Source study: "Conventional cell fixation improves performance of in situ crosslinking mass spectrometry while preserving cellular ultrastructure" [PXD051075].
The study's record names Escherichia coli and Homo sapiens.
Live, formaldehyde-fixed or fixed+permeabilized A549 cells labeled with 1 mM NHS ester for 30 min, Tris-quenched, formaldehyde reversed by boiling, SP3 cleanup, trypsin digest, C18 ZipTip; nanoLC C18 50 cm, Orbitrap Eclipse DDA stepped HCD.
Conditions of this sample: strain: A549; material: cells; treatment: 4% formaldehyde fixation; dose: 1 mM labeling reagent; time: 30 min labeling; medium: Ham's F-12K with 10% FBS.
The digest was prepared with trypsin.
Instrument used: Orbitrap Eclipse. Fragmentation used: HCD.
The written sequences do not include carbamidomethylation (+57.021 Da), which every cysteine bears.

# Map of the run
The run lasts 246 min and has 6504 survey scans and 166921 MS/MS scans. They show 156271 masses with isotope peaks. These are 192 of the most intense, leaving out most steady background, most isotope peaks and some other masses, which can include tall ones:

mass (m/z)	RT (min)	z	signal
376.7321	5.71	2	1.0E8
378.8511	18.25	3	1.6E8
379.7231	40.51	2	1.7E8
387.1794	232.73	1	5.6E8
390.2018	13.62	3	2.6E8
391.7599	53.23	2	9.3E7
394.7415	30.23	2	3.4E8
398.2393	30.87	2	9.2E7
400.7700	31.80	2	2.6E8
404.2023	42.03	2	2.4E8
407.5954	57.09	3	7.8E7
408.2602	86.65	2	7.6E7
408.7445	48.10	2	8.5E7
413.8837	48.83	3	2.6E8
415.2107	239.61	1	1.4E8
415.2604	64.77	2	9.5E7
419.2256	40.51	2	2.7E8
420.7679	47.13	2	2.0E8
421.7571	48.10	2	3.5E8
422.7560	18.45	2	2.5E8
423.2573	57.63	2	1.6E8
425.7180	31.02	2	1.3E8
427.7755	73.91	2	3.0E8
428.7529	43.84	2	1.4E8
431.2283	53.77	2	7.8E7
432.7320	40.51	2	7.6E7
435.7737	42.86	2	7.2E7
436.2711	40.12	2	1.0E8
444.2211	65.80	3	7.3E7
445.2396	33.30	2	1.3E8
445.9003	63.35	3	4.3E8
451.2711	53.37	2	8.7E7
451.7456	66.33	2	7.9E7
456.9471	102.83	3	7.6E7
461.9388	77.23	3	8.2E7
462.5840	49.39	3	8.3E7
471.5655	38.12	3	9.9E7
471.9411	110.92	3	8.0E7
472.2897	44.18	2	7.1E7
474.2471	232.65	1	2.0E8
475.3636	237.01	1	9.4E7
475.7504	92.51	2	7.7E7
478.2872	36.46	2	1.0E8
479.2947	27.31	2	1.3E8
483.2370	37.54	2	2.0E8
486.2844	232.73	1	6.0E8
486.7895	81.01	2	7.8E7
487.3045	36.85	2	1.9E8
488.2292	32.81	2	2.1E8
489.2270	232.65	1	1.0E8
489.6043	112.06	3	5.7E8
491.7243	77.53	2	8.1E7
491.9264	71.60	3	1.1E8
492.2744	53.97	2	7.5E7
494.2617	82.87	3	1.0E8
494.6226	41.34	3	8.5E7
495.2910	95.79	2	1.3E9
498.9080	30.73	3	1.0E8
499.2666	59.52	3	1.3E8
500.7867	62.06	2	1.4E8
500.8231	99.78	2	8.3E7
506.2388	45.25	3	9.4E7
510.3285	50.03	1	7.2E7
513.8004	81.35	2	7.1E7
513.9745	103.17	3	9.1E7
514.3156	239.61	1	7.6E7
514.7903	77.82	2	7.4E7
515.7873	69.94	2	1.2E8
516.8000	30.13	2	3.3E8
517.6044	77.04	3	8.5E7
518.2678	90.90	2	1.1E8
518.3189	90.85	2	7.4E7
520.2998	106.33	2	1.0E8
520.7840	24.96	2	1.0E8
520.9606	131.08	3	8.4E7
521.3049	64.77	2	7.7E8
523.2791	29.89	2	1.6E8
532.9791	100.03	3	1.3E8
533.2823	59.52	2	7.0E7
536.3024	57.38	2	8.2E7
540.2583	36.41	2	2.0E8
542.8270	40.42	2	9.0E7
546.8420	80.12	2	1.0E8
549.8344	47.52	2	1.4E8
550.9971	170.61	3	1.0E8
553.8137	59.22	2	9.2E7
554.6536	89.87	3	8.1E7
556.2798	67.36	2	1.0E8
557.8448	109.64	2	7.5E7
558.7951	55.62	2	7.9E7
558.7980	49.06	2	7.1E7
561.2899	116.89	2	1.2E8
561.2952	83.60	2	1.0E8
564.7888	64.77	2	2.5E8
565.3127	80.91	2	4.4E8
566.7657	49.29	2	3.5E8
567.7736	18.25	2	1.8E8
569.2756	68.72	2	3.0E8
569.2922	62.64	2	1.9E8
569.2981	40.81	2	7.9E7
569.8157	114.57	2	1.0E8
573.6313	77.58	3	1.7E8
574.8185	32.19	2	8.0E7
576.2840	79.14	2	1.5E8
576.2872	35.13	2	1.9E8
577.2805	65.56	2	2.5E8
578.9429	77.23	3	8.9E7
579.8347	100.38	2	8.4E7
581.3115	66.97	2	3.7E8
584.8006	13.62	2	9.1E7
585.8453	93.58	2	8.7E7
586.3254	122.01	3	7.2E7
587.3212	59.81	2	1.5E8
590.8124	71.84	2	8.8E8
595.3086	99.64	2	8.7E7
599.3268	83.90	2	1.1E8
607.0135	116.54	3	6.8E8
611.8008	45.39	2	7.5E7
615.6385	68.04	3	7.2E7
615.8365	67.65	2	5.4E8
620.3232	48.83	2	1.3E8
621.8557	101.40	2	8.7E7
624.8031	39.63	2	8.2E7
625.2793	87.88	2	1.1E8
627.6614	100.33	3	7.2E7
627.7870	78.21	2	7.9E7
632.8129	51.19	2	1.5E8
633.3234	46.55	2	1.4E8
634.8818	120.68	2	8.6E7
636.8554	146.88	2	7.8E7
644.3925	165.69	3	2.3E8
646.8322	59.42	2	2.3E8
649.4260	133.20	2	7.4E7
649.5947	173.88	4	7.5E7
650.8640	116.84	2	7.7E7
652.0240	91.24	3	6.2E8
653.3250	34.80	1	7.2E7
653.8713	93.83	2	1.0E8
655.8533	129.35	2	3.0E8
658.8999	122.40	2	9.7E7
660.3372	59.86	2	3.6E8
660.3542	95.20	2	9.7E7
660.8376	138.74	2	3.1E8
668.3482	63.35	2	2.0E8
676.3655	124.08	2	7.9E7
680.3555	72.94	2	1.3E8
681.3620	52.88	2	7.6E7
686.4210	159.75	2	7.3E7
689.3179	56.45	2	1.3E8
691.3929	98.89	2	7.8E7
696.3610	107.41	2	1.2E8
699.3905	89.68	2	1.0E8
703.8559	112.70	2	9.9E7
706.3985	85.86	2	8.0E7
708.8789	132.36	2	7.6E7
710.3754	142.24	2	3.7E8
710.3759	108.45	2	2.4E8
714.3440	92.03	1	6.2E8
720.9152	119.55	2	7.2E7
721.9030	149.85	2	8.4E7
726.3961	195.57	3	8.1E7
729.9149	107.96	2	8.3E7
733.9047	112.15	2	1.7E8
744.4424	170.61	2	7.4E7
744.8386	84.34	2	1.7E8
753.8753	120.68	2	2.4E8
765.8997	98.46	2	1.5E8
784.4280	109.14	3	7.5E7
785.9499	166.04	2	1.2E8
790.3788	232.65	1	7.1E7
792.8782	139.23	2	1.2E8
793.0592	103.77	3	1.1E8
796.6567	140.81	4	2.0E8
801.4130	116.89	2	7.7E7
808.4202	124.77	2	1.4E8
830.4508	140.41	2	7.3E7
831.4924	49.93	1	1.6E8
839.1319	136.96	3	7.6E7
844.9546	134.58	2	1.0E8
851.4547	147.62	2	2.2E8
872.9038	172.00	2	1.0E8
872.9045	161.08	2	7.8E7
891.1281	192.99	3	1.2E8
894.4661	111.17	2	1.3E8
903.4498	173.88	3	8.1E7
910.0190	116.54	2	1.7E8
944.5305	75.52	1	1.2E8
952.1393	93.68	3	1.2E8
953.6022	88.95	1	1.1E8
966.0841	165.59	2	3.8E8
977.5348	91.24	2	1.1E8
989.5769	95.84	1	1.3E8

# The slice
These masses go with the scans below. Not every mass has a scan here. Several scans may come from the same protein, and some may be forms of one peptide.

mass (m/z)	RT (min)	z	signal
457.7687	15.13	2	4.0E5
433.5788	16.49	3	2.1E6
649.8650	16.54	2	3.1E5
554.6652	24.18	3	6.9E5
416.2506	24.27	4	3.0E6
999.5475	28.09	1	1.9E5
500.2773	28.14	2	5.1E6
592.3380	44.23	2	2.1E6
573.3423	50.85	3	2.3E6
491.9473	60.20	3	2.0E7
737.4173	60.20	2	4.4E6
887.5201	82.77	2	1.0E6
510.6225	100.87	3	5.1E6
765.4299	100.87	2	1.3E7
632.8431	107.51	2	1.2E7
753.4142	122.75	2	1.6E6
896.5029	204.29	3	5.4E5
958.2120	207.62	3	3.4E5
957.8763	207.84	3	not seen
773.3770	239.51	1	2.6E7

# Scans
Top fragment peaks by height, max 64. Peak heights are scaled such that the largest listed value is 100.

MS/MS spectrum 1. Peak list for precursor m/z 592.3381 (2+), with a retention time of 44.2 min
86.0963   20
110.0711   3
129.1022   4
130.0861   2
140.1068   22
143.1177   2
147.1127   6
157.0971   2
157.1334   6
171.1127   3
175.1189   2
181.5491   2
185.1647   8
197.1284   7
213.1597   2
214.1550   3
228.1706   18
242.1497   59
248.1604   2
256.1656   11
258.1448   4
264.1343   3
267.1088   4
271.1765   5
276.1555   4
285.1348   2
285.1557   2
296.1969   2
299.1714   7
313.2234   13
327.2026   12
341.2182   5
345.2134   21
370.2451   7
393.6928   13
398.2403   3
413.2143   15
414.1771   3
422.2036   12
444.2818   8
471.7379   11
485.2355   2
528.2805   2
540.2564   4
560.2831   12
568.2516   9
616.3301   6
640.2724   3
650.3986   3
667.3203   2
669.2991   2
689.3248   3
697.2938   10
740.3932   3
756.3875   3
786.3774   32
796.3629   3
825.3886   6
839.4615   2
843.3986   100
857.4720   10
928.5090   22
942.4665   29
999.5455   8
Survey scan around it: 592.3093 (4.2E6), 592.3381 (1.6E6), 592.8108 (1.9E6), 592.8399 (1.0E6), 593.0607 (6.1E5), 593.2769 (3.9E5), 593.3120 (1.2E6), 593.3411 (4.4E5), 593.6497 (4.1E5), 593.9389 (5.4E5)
Matched peaks: 147.1127 is y1; 248.1604 is y2; 345.2134 is y3; 444.2818 is y4; 616.3301 is y6; 857.4720 is y8; 928.5090 is y9; 999.5455 is y10; 256.1656 is b2; 327.2026 is b3; 740.3932 is b7; 839.4615 is b8; 129.1022 is y1-H2O; 130.0861 is y1-NH3; 157.1334 is a1; 228.1706 is a2; 299.1714 is internal GK(prop)G
Peptide: K(prop)AAGK(prop)GDVPTK [90%]
Source protein: Large ribosomal subunit protein eL8 (RPL7A, P62424)

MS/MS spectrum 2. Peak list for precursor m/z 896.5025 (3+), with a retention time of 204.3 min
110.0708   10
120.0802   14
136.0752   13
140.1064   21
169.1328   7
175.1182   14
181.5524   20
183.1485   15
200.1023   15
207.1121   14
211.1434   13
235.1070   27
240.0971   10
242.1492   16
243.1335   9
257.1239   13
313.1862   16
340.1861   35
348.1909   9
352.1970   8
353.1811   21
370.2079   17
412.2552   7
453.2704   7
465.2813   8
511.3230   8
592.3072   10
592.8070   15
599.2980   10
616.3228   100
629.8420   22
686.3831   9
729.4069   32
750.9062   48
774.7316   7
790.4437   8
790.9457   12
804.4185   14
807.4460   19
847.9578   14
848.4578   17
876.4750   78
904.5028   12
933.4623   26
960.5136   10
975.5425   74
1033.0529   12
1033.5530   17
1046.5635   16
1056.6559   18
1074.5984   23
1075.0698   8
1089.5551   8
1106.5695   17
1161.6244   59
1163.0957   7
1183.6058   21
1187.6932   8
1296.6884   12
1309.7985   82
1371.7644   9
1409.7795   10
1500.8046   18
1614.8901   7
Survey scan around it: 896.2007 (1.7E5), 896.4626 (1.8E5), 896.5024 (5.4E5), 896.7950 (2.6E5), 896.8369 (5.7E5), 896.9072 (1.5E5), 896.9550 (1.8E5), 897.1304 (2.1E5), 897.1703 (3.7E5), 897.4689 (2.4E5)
Matched peaks: 175.1182 is y1; 616.3228 is y5; 729.4069 is y6; 876.4750 is y7; 975.5425 is y8; 1187.6932 is y10; 200.1023 is b2; 313.1862 is b3; 412.2552 is b4; 511.3230 is b5; 1161.6244 is b11; 629.8420 is b12++; 1371.7644 is b13; 686.3831 is b13++; 1500.8046 is b14; 750.9062 is b14++; 807.4460 is b15++; 599.2980 is y5-NH3; 183.1485 is internal PI-CO; 211.1434 is internal PI; 242.1492 is internal QL; 243.1335 is internal IE; 340.1861 is internal PIE; 453.2704 is internal PIEL; 110.0708 is Imm-H; 120.0802 is Imm-F
Peptide: AQLVVIAHDVDPIELVVFLPALCR [99%]
Source protein: Large ribosomal subunit protein eL8 (RPL7A, P62424)

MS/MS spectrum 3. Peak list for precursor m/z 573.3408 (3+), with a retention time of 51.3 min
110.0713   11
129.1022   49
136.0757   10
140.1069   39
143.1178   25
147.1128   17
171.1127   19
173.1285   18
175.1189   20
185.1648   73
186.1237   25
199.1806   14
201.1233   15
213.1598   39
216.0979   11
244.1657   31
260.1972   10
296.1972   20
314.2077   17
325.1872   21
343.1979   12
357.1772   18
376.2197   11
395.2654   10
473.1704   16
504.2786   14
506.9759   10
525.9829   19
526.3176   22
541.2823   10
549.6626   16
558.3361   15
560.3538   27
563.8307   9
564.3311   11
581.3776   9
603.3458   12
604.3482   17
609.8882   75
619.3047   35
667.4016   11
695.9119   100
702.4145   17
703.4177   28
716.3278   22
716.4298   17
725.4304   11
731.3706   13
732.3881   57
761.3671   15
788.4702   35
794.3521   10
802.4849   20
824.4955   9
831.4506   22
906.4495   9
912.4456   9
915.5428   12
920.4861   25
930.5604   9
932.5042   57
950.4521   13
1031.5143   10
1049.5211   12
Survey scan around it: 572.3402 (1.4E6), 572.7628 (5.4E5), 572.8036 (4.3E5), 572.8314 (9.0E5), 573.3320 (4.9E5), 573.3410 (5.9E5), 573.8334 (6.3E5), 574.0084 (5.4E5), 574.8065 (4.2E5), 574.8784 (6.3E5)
Matched peaks: 175.1189 is y1; 581.3776 is y5; 560.3538 is y9++; 609.8882 is y10++; 667.4016 is y11++; 695.9119 is y12++; 506.9759 is y13+++; 788.4702 is y14++; 525.9829 is y14+++; 549.6626 is y15+++; 526.3176 is y14+++ 13C
Peptide: AAGKGDVPTK(prop)RPPVLR [35%]
Source protein: Large ribosomal subunit protein eL8 (RPL7A, P62424), if the peptide is right

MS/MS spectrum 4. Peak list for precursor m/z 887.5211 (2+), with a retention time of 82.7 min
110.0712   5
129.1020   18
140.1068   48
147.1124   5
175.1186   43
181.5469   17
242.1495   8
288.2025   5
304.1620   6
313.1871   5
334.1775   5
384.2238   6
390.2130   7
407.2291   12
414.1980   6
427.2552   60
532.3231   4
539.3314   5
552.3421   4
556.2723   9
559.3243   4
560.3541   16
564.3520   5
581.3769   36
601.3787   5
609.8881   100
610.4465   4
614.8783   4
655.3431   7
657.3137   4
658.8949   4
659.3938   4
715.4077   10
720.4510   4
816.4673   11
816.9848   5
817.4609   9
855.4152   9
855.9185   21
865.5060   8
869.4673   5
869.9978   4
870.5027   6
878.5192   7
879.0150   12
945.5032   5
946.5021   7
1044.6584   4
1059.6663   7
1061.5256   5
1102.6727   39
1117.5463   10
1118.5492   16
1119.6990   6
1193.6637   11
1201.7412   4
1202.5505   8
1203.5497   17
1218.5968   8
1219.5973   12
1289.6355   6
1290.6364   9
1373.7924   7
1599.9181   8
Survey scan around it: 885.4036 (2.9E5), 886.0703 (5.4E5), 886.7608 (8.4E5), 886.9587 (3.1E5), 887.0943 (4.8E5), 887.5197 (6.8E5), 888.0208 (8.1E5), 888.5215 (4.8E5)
Matched peaks: 175.1186 is y1; 288.2025 is y2; 581.3769 is y5; 1119.6990 is y9; 560.3541 is y9++; 609.8881 is y10++; 384.2238 is b4; 556.2723 is b6; 655.3431 is b7; 1193.6637 is b11; 1599.9181 is b15; 564.3520 is y5-NH3; 720.4510 is y6-NH3; 1102.6727 is y9-NH3; 1201.7412 is y10-NH3; 601.3787 is y10-NH3++; 1373.7924 is y12-NH3; 878.5192 is p-H2O++; 879.0150 is p-NH3++; 242.1495 is internal GK(prop); 313.1871 is internal AGK(prop); 414.1980 is internal GK(prop)GD; 539.3314 is internal PTK(prop)R
Peptide: AAGK(prop)GDVPTK(prop)RPPVLR [40%]
Source protein: Large ribosomal subunit protein eL8 (RPL7A, P62424), if the peptide is right

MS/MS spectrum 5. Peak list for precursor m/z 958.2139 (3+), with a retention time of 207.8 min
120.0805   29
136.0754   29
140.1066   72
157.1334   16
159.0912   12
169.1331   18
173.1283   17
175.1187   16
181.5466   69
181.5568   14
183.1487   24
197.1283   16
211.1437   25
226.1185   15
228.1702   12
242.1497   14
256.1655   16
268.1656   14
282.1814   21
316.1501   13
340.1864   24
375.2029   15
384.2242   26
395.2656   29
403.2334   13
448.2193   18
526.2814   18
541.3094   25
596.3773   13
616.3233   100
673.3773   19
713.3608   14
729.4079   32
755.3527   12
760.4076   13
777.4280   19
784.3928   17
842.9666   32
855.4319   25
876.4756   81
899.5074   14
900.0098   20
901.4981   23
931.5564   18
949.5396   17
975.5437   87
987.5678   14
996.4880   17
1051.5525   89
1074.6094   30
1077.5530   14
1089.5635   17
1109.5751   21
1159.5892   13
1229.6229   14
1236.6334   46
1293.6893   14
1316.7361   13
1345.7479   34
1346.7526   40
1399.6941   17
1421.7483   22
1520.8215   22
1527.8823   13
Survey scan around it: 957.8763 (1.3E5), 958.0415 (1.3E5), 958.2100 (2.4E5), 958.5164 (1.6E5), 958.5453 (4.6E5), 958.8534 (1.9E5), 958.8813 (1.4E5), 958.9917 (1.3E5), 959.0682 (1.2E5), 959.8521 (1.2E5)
Matched peaks: 175.1187 is y1; 616.3233 is y5; 729.4079 is y6; 876.4756 is y7; 975.5437 is y8; 1074.6094 is y9; 1316.7361 is y11; 256.1655 is b2; 384.2242 is b3; 596.3773 is b5; 1345.7479 is b12; 673.3773 is b12++; 842.9666 is b15++; 899.5074 is b16++; 157.1334 is a1; 228.1702 is a2; 282.1814 is internal LPA; 340.1864 is internal PIE; 395.2656 is internal LPAL; 120.0805 is Imm-F; 900.0098 is b16++ 13C; 1346.7526 is b12 13C
Peptide: K(prop)AQLVVIAHDVDPIELVVFLPALCR selected as M+1 [75%]
Source protein: Large ribosomal subunit protein eL8 (RPL7A, P62424), if the peptide is right

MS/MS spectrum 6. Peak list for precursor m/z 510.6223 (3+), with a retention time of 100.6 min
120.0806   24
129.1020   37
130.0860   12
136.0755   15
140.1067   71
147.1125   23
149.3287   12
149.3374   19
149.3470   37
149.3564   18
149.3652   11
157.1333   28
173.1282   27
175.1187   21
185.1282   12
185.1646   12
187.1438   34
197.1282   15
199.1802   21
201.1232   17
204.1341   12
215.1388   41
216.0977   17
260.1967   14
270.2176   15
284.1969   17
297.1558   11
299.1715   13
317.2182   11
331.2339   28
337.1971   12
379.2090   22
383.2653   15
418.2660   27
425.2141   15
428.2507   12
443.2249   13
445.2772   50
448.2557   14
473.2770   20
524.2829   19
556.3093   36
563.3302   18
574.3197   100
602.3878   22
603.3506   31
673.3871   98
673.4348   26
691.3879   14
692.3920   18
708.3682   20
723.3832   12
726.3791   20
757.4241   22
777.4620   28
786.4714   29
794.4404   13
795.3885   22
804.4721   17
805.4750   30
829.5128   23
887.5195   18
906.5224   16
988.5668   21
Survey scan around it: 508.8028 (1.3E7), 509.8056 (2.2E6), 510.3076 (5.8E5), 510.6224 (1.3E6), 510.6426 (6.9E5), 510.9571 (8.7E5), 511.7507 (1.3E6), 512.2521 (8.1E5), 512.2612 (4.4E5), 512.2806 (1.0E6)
Matched peaks: 147.1125 is y1; 331.2339 is y2; 445.2772 is y3; 574.3197 is y4; 673.3871 is y5; 337.1971 is y5++; 786.4714 is y6; 887.5195 is y7; 988.5668 is y8; 443.2249 is b5; 129.1020 is y1-H2O; 130.0860 is y1-NH3; 428.2507 is y3-NH3; 556.3093 is y4-H2O; 692.3920 is y12-H2O++; 425.2141 is b5-H2O; 524.2829 is b6-H2O; 726.3791 is b8-H2O
Peptide: AGVNTVTTLVENK(prop)K [90%]
Source protein: Large ribosomal subunit protein eL8 (RPL7A, P62424)

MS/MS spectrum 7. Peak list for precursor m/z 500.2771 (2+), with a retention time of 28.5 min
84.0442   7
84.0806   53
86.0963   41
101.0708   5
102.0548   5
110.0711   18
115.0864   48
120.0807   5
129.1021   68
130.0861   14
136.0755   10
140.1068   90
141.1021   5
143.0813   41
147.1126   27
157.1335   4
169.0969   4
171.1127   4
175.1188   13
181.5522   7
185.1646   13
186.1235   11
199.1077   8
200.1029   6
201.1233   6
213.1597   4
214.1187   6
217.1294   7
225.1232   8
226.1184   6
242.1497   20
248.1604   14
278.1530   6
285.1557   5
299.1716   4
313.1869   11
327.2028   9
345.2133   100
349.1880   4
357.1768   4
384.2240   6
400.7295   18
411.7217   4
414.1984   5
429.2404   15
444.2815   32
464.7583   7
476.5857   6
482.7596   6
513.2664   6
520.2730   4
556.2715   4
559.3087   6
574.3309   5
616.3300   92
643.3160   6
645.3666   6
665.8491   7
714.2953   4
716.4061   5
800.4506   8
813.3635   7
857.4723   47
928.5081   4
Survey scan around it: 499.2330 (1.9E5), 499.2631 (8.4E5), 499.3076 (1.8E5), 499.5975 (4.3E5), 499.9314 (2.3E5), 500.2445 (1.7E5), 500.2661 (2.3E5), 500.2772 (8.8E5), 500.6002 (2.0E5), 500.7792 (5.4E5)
Against scan 1, the neutral mass is about 184.12 Da lighter. Recurring here: scan 1's y1, y2, y3, y4, y6, y8 and y9. Moved by the same mass: scan 1's b3 to 143.0813 (b2 here), b7 to 556.2715 (b6 here).
Matched peaks: 147.1126 is y1; 248.1604 is y2; 345.2133 is y3; 444.2815 is y4; 559.3087 is y5; 616.3300 is y6; 800.4506 is y7; 400.7295 is y7++; 857.4723 is y8; 429.2404 is y8++; 928.5081 is y9; 464.7583 is y9++; 143.0813 is b2; 200.1029 is b3; 384.2240 is b4; 556.2715 is b6; 129.1021 is y1-H2O; 130.0861 is y1-NH3; 327.2028 is y3-H2O; 115.0864 is a2; 171.1127 is internal PT-CO; 199.1077 is internal PT; 242.1497 is internal GK(prop); 299.1716 is internal GK(prop)G; 313.1869 is internal AGK(prop); 357.1768 is internal K(prop)GD; 414.1984 is internal GK(prop)GD; 84.0806 is Imm-K-NH3
Peptide: AAGK(prop)GDVPTK [90%]
Source protein: Large ribosomal subunit protein eL8 (RPL7A, P62424)

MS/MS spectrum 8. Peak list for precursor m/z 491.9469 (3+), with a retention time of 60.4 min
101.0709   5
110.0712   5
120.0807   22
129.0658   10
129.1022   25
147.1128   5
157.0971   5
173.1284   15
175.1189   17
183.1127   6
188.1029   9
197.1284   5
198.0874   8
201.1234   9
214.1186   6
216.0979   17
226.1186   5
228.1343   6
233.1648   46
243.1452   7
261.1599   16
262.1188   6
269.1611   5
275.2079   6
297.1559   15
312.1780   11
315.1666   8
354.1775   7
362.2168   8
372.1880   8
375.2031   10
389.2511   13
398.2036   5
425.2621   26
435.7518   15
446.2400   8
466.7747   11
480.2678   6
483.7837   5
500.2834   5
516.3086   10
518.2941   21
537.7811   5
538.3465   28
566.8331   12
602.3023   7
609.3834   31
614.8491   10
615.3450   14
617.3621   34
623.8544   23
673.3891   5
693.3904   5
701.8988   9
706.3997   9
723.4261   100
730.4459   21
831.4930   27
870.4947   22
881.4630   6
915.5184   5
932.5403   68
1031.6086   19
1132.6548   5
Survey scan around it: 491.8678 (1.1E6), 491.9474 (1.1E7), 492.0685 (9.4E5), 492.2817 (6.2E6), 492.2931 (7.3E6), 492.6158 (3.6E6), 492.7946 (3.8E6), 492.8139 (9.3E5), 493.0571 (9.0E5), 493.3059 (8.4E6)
Compared with scan 6, this peptide measures about 56.03 Da lighter. The peaks in common include that scan's y1. Shifted by that mass: scan 6's y2 to 275.2079, y3 to 389.2511, y4 to 518.2941, y5 to 617.3621, y6 to 730.4459.
Matched peaks: 147.1128 is y1; 275.2079 is y2; 389.2511 is y3; 518.2941 is y4; 617.3621 is y5; 730.4459 is y6; 831.4930 is y7; 932.5403 is y8; 466.7747 is y8++; 1031.6086 is y9; 516.3086 is y9++; 1132.6548 is y10; 566.8331 is y10++; 623.8544 is y11++; 673.3891 is y12++; 701.8988 is y13++; 129.0658 is b2; 228.1343 is b3; 129.1022 is y1-H2O; 500.2834 is y4-H2O; 915.5184 is y8-NH3; 614.8491 is y11-H2O++; 615.3450 is y11-NH3++; 693.3904 is y13-NH3++; 101.0709 is a2; 297.1559 is internal VNT-H2O; 315.1666 is internal VNT; 354.1775 is internal ENK-H2O; 372.1880 is internal ENK
Peptide: AGVNTVTTLVENKK [99%]
Source protein: Large ribosomal subunit protein eL8 (RPL7A, P62424)
Likely interfering peptide: LFNAIIHR/2 at m/z 492.29, with 175.1189 is y1; 261.1599 is b2; 312.1780 is y2; 375.2031 is b3; 425.2621 is y3; 446.2400 is b4; 538.3465 is y4; 609.3834 is y5; 723.4261 is y6; 870.4947 is y7

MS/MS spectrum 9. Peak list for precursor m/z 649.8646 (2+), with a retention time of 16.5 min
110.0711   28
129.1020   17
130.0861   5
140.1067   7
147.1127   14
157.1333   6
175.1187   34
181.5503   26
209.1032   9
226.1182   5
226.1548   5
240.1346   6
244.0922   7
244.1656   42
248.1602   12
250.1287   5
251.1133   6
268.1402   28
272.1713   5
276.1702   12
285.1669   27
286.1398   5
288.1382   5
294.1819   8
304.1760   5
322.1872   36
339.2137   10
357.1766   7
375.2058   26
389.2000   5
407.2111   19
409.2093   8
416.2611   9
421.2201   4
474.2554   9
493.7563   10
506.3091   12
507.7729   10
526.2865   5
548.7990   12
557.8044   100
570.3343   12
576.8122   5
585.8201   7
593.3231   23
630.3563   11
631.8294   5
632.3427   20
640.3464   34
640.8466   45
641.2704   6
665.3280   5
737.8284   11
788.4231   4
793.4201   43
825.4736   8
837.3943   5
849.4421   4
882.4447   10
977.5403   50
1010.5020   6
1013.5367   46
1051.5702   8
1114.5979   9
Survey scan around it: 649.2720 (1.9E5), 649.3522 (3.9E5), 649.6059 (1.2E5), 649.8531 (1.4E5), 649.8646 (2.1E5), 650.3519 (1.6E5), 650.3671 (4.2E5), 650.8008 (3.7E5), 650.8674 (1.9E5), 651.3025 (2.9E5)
Matched peaks: 147.1127 is y1; 248.1602 is y2; 474.2554 is y4; 630.3563 is y5; 793.4201 is y6; 977.5403 is y7; 1114.5979 is y8; 557.8044 is y8++; 593.3231 is y9++; 322.1872 is b3; 506.3091 is b4; 825.4736 is b6; 1051.5702 is b8; 526.2865 is b8++; 576.8122 is b9++; 129.1020 is y1-H2O; 130.0861 is y1-NH3; 548.7990 is y8-H2O++; 304.1760 is b3-H2O; 157.1333 is a2; 209.1032 is internal AH; 110.0711 is Imm-H
Peptide: LAHK(prop)YRPETK [90%]
Source protein: Large ribosomal subunit protein eL8 (RPL7A, P62424)

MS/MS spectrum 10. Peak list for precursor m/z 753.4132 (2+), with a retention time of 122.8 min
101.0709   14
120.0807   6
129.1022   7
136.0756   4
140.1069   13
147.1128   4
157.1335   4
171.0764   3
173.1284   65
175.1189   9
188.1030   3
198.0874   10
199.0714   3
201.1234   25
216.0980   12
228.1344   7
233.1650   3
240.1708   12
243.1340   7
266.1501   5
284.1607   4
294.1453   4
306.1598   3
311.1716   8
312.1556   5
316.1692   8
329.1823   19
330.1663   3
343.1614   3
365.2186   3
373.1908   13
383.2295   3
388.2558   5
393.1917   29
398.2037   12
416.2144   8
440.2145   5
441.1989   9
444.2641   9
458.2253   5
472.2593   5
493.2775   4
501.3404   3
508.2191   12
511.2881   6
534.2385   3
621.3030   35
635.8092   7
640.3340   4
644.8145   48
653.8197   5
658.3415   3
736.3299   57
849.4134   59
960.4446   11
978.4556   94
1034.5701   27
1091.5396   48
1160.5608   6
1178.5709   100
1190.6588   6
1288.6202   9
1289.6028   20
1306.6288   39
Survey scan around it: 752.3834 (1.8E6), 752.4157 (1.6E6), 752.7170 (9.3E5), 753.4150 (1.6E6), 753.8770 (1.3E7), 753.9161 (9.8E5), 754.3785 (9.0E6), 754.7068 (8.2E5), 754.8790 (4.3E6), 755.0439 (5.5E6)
Matched peaks: 147.1128 is y1; 388.2558 is y3; 501.3404 is y4; 1034.5701 is y8; 1190.6588 is y10; 316.1692 is b2; 373.1908 is b3; 472.2593 is b4; 129.1022 is y1-H2O; 157.1335 is a1; 444.2641 is a4; 136.0756 is Imm-Y
Peptide: K(prop)MGVPYCIIK(prop)GK [35%]
Source protein: Large ribosomal subunit protein eL8 (RPL7A, P62424), if the peptide is right

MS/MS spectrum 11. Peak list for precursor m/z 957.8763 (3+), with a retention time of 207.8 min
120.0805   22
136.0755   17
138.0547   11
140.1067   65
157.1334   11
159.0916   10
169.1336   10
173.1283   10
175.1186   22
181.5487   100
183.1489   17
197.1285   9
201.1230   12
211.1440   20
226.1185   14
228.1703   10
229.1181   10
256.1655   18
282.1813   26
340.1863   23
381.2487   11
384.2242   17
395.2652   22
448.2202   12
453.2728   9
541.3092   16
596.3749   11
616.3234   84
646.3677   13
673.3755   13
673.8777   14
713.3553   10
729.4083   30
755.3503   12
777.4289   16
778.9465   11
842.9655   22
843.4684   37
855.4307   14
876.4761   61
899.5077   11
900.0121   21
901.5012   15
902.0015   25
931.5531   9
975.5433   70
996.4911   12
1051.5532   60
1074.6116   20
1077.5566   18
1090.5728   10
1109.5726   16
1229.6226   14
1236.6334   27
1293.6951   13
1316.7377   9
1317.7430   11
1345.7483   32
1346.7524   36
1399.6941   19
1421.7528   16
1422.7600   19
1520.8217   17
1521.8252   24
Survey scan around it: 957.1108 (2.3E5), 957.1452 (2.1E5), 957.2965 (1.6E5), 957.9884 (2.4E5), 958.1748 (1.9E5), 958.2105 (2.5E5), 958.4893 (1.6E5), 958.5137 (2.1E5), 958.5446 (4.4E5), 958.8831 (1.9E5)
Relative to scan 2, this peptide measures about 184.12 Da heavier. The peaks in common include that scan's y1, y5, y6, y7 and y8. Shifted by that mass, divided by the ion's charge: scan 2's b2 to 384.2242 (b3 here), b4 to 596.3749 (b5 here), b11 to 1345.7483 (b12 here), b14++ to 842.9655 (b15++ here), b15++ to 899.5077 (b16++ here).
Matched peaks: 175.1186 is y1; 616.3234 is y5; 729.4083 is y6; 876.4761 is y7; 975.5433 is y8; 1074.6116 is y9; 1316.7377 is y11; 256.1655 is b2; 384.2242 is b3; 596.3749 is b5; 1345.7483 is b12; 673.3755 is b12++; 842.9655 is b15++; 899.5077 is b16++; 157.1334 is a1; 228.1703 is a2; 1317.7430 is a12; 282.1813 is internal LPA; 340.1863 is internal PIE; 395.2652 is internal LPAL; 453.2728 is internal PIEL; 120.0805 is Imm-F; 673.8777 is b12++ 13C; 843.4684 is b15++ 13C; 900.0121 is b16++ 13C; 1346.7524 is b12 13C
Peptide: K(prop)AQLVVIAHDVDPIELVVFLPALCR [90%]
Source protein: Large ribosomal subunit protein eL8 (RPL7A, P62424)

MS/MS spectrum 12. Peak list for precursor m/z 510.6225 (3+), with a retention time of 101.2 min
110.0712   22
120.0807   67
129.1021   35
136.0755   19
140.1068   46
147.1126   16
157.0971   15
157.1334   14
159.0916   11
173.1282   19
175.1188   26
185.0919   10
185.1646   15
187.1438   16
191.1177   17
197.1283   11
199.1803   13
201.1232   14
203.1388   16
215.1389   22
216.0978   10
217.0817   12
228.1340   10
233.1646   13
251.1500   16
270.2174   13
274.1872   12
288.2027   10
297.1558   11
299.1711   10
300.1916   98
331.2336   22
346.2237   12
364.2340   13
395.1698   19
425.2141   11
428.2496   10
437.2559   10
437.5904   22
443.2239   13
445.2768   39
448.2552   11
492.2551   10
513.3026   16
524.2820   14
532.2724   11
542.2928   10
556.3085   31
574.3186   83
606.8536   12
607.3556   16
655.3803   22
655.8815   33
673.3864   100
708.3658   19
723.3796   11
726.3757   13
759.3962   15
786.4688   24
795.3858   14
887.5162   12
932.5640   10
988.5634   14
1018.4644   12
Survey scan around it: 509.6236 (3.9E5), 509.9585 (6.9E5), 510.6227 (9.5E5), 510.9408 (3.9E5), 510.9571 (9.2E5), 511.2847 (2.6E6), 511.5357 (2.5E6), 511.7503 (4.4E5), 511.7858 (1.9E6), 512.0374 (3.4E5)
The same precursor as scan 6. Shared peaks include that scan's y1, y2, y3, y4, y5, y6, y7 and y8.
Matched peaks: 147.1126 is y1; 331.2336 is y2; 445.2768 is y3; 574.3186 is y4; 673.3864 is y5; 786.4688 is y6; 887.5162 is y7; 988.5634 is y8; 228.1340 is b3; 443.2239 is b5; 542.2928 is b6; 129.1021 is y1-H2O; 428.2496 is y3-NH3; 556.3085 is y4-H2O; 655.3803 is y5-H2O; 425.2141 is b5-H2O; 524.2820 is b6-H2O; 726.3757 is b8-H2O
Peptide: AGVNTVTTLVENK(prop)K [90%]
Source protein: Large ribosomal subunit protein eL8 (RPL7A, P62424)

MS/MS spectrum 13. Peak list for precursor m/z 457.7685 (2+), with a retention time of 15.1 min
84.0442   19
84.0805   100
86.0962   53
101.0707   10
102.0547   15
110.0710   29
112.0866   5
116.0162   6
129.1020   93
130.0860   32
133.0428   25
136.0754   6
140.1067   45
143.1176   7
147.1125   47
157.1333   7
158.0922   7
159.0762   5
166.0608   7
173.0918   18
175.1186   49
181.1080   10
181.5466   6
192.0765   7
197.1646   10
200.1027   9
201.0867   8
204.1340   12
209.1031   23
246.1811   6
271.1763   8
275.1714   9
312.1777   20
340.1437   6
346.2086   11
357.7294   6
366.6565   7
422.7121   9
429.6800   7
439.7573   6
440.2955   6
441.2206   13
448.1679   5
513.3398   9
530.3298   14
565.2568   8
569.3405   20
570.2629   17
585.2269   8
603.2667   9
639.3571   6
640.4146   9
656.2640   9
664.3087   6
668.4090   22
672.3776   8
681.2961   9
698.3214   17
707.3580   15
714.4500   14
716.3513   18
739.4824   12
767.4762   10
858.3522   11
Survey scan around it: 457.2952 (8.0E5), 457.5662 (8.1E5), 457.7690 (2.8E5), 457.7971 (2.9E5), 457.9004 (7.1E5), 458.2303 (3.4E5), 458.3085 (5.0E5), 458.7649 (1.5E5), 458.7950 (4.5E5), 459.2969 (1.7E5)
Matched peaks: 147.1125 is y1; 204.1340 is y2; 275.1714 is y3; 346.2086 is y4; 530.3298 is y5; 714.4500 is y6; 357.7294 is y6++; 201.0867 is b2; 129.1020 is y1-H2O; 130.0860 is y1-NH3; 173.0918 is a2; 200.1027 is internal AAG; 84.0442 is Imm-E-H2O; 84.0805 is Imm-K-NH3; 102.0547 is Imm-E
Peptide: AEK(prop)K(prop)AAGK [90%]
Source protein: Large ribosomal subunit protein eL8 (RPL7A, P62424)

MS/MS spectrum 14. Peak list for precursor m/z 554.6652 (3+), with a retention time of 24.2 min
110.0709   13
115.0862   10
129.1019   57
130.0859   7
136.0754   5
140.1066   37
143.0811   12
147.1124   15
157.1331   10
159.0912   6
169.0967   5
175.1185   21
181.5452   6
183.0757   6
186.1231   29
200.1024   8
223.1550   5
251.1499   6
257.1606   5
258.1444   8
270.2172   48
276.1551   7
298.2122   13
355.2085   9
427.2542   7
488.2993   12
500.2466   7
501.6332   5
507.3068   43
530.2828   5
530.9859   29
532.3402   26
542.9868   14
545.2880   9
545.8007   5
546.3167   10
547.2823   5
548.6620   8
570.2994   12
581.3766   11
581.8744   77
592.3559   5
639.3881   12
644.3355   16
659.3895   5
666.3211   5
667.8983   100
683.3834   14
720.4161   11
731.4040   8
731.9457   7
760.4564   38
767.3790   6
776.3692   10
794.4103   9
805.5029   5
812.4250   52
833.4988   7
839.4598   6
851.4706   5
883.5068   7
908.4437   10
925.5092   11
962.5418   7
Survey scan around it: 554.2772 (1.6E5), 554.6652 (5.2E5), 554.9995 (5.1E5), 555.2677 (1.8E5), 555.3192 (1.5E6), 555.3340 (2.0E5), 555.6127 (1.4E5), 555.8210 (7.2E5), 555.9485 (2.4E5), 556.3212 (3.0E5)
Compared with scan 7, the neutral mass is about 662.43 Da heavier. Recurring here: that scan's b2 and b3. Moved by the same mass, divided by the ion's charge: that scan's y7++ to 731.9457 (y13++ here), y8++ to 760.4564 (y14++ here).
Matched peaks: 175.1185 is y1; 581.3766 is y5; 532.3402 is y9++; 581.8744 is y10++; 639.3881 is y11++; 667.8983 is y12++; 731.9457 is y13++; 488.2993 is y13+++; 760.4564 is y14++; 507.3068 is y14+++; 530.9859 is y15+++; 143.0811 is b2; 200.1024 is b3; 500.2466 is b6; 925.5092 is b10; 659.3895 is y12-NH3++; 115.0862 is a2; 548.6620 is p-H2O+++; 257.1606 is internal AGK
Peptide: AAGKGDVPTKRPPVLR [99%]
Source protein: Large ribosomal subunit protein eL8 (RPL7A, P62424)

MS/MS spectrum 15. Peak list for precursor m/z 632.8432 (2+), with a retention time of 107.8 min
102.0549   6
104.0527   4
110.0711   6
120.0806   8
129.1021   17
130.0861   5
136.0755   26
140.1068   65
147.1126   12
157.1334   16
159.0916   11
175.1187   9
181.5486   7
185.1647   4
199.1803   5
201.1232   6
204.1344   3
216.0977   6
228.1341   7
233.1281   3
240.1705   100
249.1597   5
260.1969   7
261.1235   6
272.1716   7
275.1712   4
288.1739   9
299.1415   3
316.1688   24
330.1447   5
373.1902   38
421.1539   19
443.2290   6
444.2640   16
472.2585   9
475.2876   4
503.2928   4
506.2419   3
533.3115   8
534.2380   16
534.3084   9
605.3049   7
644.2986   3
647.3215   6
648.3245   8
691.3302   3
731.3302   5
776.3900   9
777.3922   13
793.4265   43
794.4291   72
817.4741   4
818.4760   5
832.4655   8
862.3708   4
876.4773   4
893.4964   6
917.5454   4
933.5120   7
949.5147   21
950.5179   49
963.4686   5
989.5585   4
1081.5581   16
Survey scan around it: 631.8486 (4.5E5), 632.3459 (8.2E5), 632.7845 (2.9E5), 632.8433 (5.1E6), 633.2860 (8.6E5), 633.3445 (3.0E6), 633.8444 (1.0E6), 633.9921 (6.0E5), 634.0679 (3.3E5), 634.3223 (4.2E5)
Matched peaks: 147.1126 is y1; 260.1969 is y2; 533.3115 is y4; 793.4265 is y6; 949.5147 is y8; 316.1688 is b2; 373.1902 is b3; 472.2585 is b4; 129.1021 is y1-H2O; 130.0861 is y1-NH3; 299.1415 is b2-NH3; 157.1334 is a1; 288.1739 is a2; 444.2640 is a4; 421.1539 is internal PYC; 534.2380 is internal PYCI; 647.3215 is internal PYCII; 104.0527 is Imm-M; 136.0755 is Imm-Y
Peptide: K(prop)MGVPYCIIK [90%]
Source protein: Large ribosomal subunit protein eL8 (RPL7A, P62424)

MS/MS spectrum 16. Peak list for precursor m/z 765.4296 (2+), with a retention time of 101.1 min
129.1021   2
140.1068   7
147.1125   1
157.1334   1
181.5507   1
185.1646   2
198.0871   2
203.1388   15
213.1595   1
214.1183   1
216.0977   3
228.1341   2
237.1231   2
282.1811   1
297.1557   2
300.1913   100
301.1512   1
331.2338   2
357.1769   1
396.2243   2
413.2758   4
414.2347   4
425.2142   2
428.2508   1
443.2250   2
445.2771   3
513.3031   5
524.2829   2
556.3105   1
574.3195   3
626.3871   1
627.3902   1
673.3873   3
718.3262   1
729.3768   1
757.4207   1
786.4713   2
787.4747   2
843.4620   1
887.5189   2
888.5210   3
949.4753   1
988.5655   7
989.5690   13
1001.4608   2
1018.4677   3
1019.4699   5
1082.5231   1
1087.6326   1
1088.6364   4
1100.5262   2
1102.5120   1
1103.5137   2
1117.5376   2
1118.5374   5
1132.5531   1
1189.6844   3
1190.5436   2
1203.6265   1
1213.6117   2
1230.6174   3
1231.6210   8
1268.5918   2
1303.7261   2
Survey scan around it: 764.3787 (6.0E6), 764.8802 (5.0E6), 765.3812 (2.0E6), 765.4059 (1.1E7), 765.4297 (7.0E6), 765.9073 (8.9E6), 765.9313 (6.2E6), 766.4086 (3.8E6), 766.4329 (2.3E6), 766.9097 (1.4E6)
Matched peaks: 147.1125 is y1; 331.2338 is y2; 445.2771 is y3; 574.3195 is y4; 673.3873 is y5; 786.4713 is y6; 887.5189 is y7; 988.5655 is y8; 1087.6326 is y9; 228.1341 is b3; 443.2250 is b5; 129.1021 is y1-H2O; 428.2508 is y3-NH3; 556.3105 is y4-H2O; 425.2142 is b5-H2O; 524.2829 is b6-H2O
Peptide: AGVNTVTTLVENK(prop)K [40%]
Source protein: Large ribosomal subunit protein eL8 (RPL7A, P62424), if the peptide is right

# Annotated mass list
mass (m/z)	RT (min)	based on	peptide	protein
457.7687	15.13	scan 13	AEK(prop)K(prop)AAGK	RPL7A
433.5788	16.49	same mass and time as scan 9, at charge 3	LAHK(prop)YRPETK	RPL7A
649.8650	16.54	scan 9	LAHK(prop)YRPETK	RPL7A
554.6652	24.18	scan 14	AAGKGDVPTKRPPVLR	RPL7A
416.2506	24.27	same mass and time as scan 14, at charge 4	AAGKGDVPTKRPPVLR	RPL7A
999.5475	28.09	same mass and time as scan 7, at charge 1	AAGK(prop)GDVPTK	RPL7A
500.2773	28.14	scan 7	AAGK(prop)GDVPTK	RPL7A
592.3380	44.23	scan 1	K(prop)AAGK(prop)GDVPTK	RPL7A
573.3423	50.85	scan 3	AAGKGDVPTK(prop)RPPVLR (only a guess)	RPL7A, if the peptide is right
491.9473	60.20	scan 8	AGVNTVTTLVENKK	RPL7A
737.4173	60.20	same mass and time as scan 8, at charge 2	AGVNTVTTLVENKK	RPL7A
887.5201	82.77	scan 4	AAGK(prop)GDVPTK(prop)RPPVLR (only a guess)	RPL7A, if the peptide is right
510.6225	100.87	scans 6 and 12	AGVNTVTTLVENK(prop)K	RPL7A
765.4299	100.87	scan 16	AGVNTVTTLVENK(prop)K (only a guess)	RPL7A, if the peptide is right
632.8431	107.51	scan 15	K(prop)MGVPYCIIK	RPL7A
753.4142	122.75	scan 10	K(prop)MGVPYCIIK(prop)GK (only a guess)	RPL7A, if the peptide is right
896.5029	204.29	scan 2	AQLVVIAHDVDPIELVVFLPALCR	RPL7A
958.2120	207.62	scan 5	K(prop)AQLVVIAHDVDPIELVVFLPALCR selected as M+1 (uncertain)	RPL7A, if the peptide is right
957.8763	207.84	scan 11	K(prop)AQLVVIAHDVDPIELVVFLPALCR	RPL7A
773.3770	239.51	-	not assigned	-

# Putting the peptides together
- Scans 1, 2, 6, 7, 8, 9, 11, 12, 13, 14 and 15: 9 peptides of Large ribosomal subunit protein eL8 (RPL7A, P62424). These scans cover residues 98-107 and 118-185 of its 266 residues. Scans 3, 4, 5, 10 and 16 may belong here too.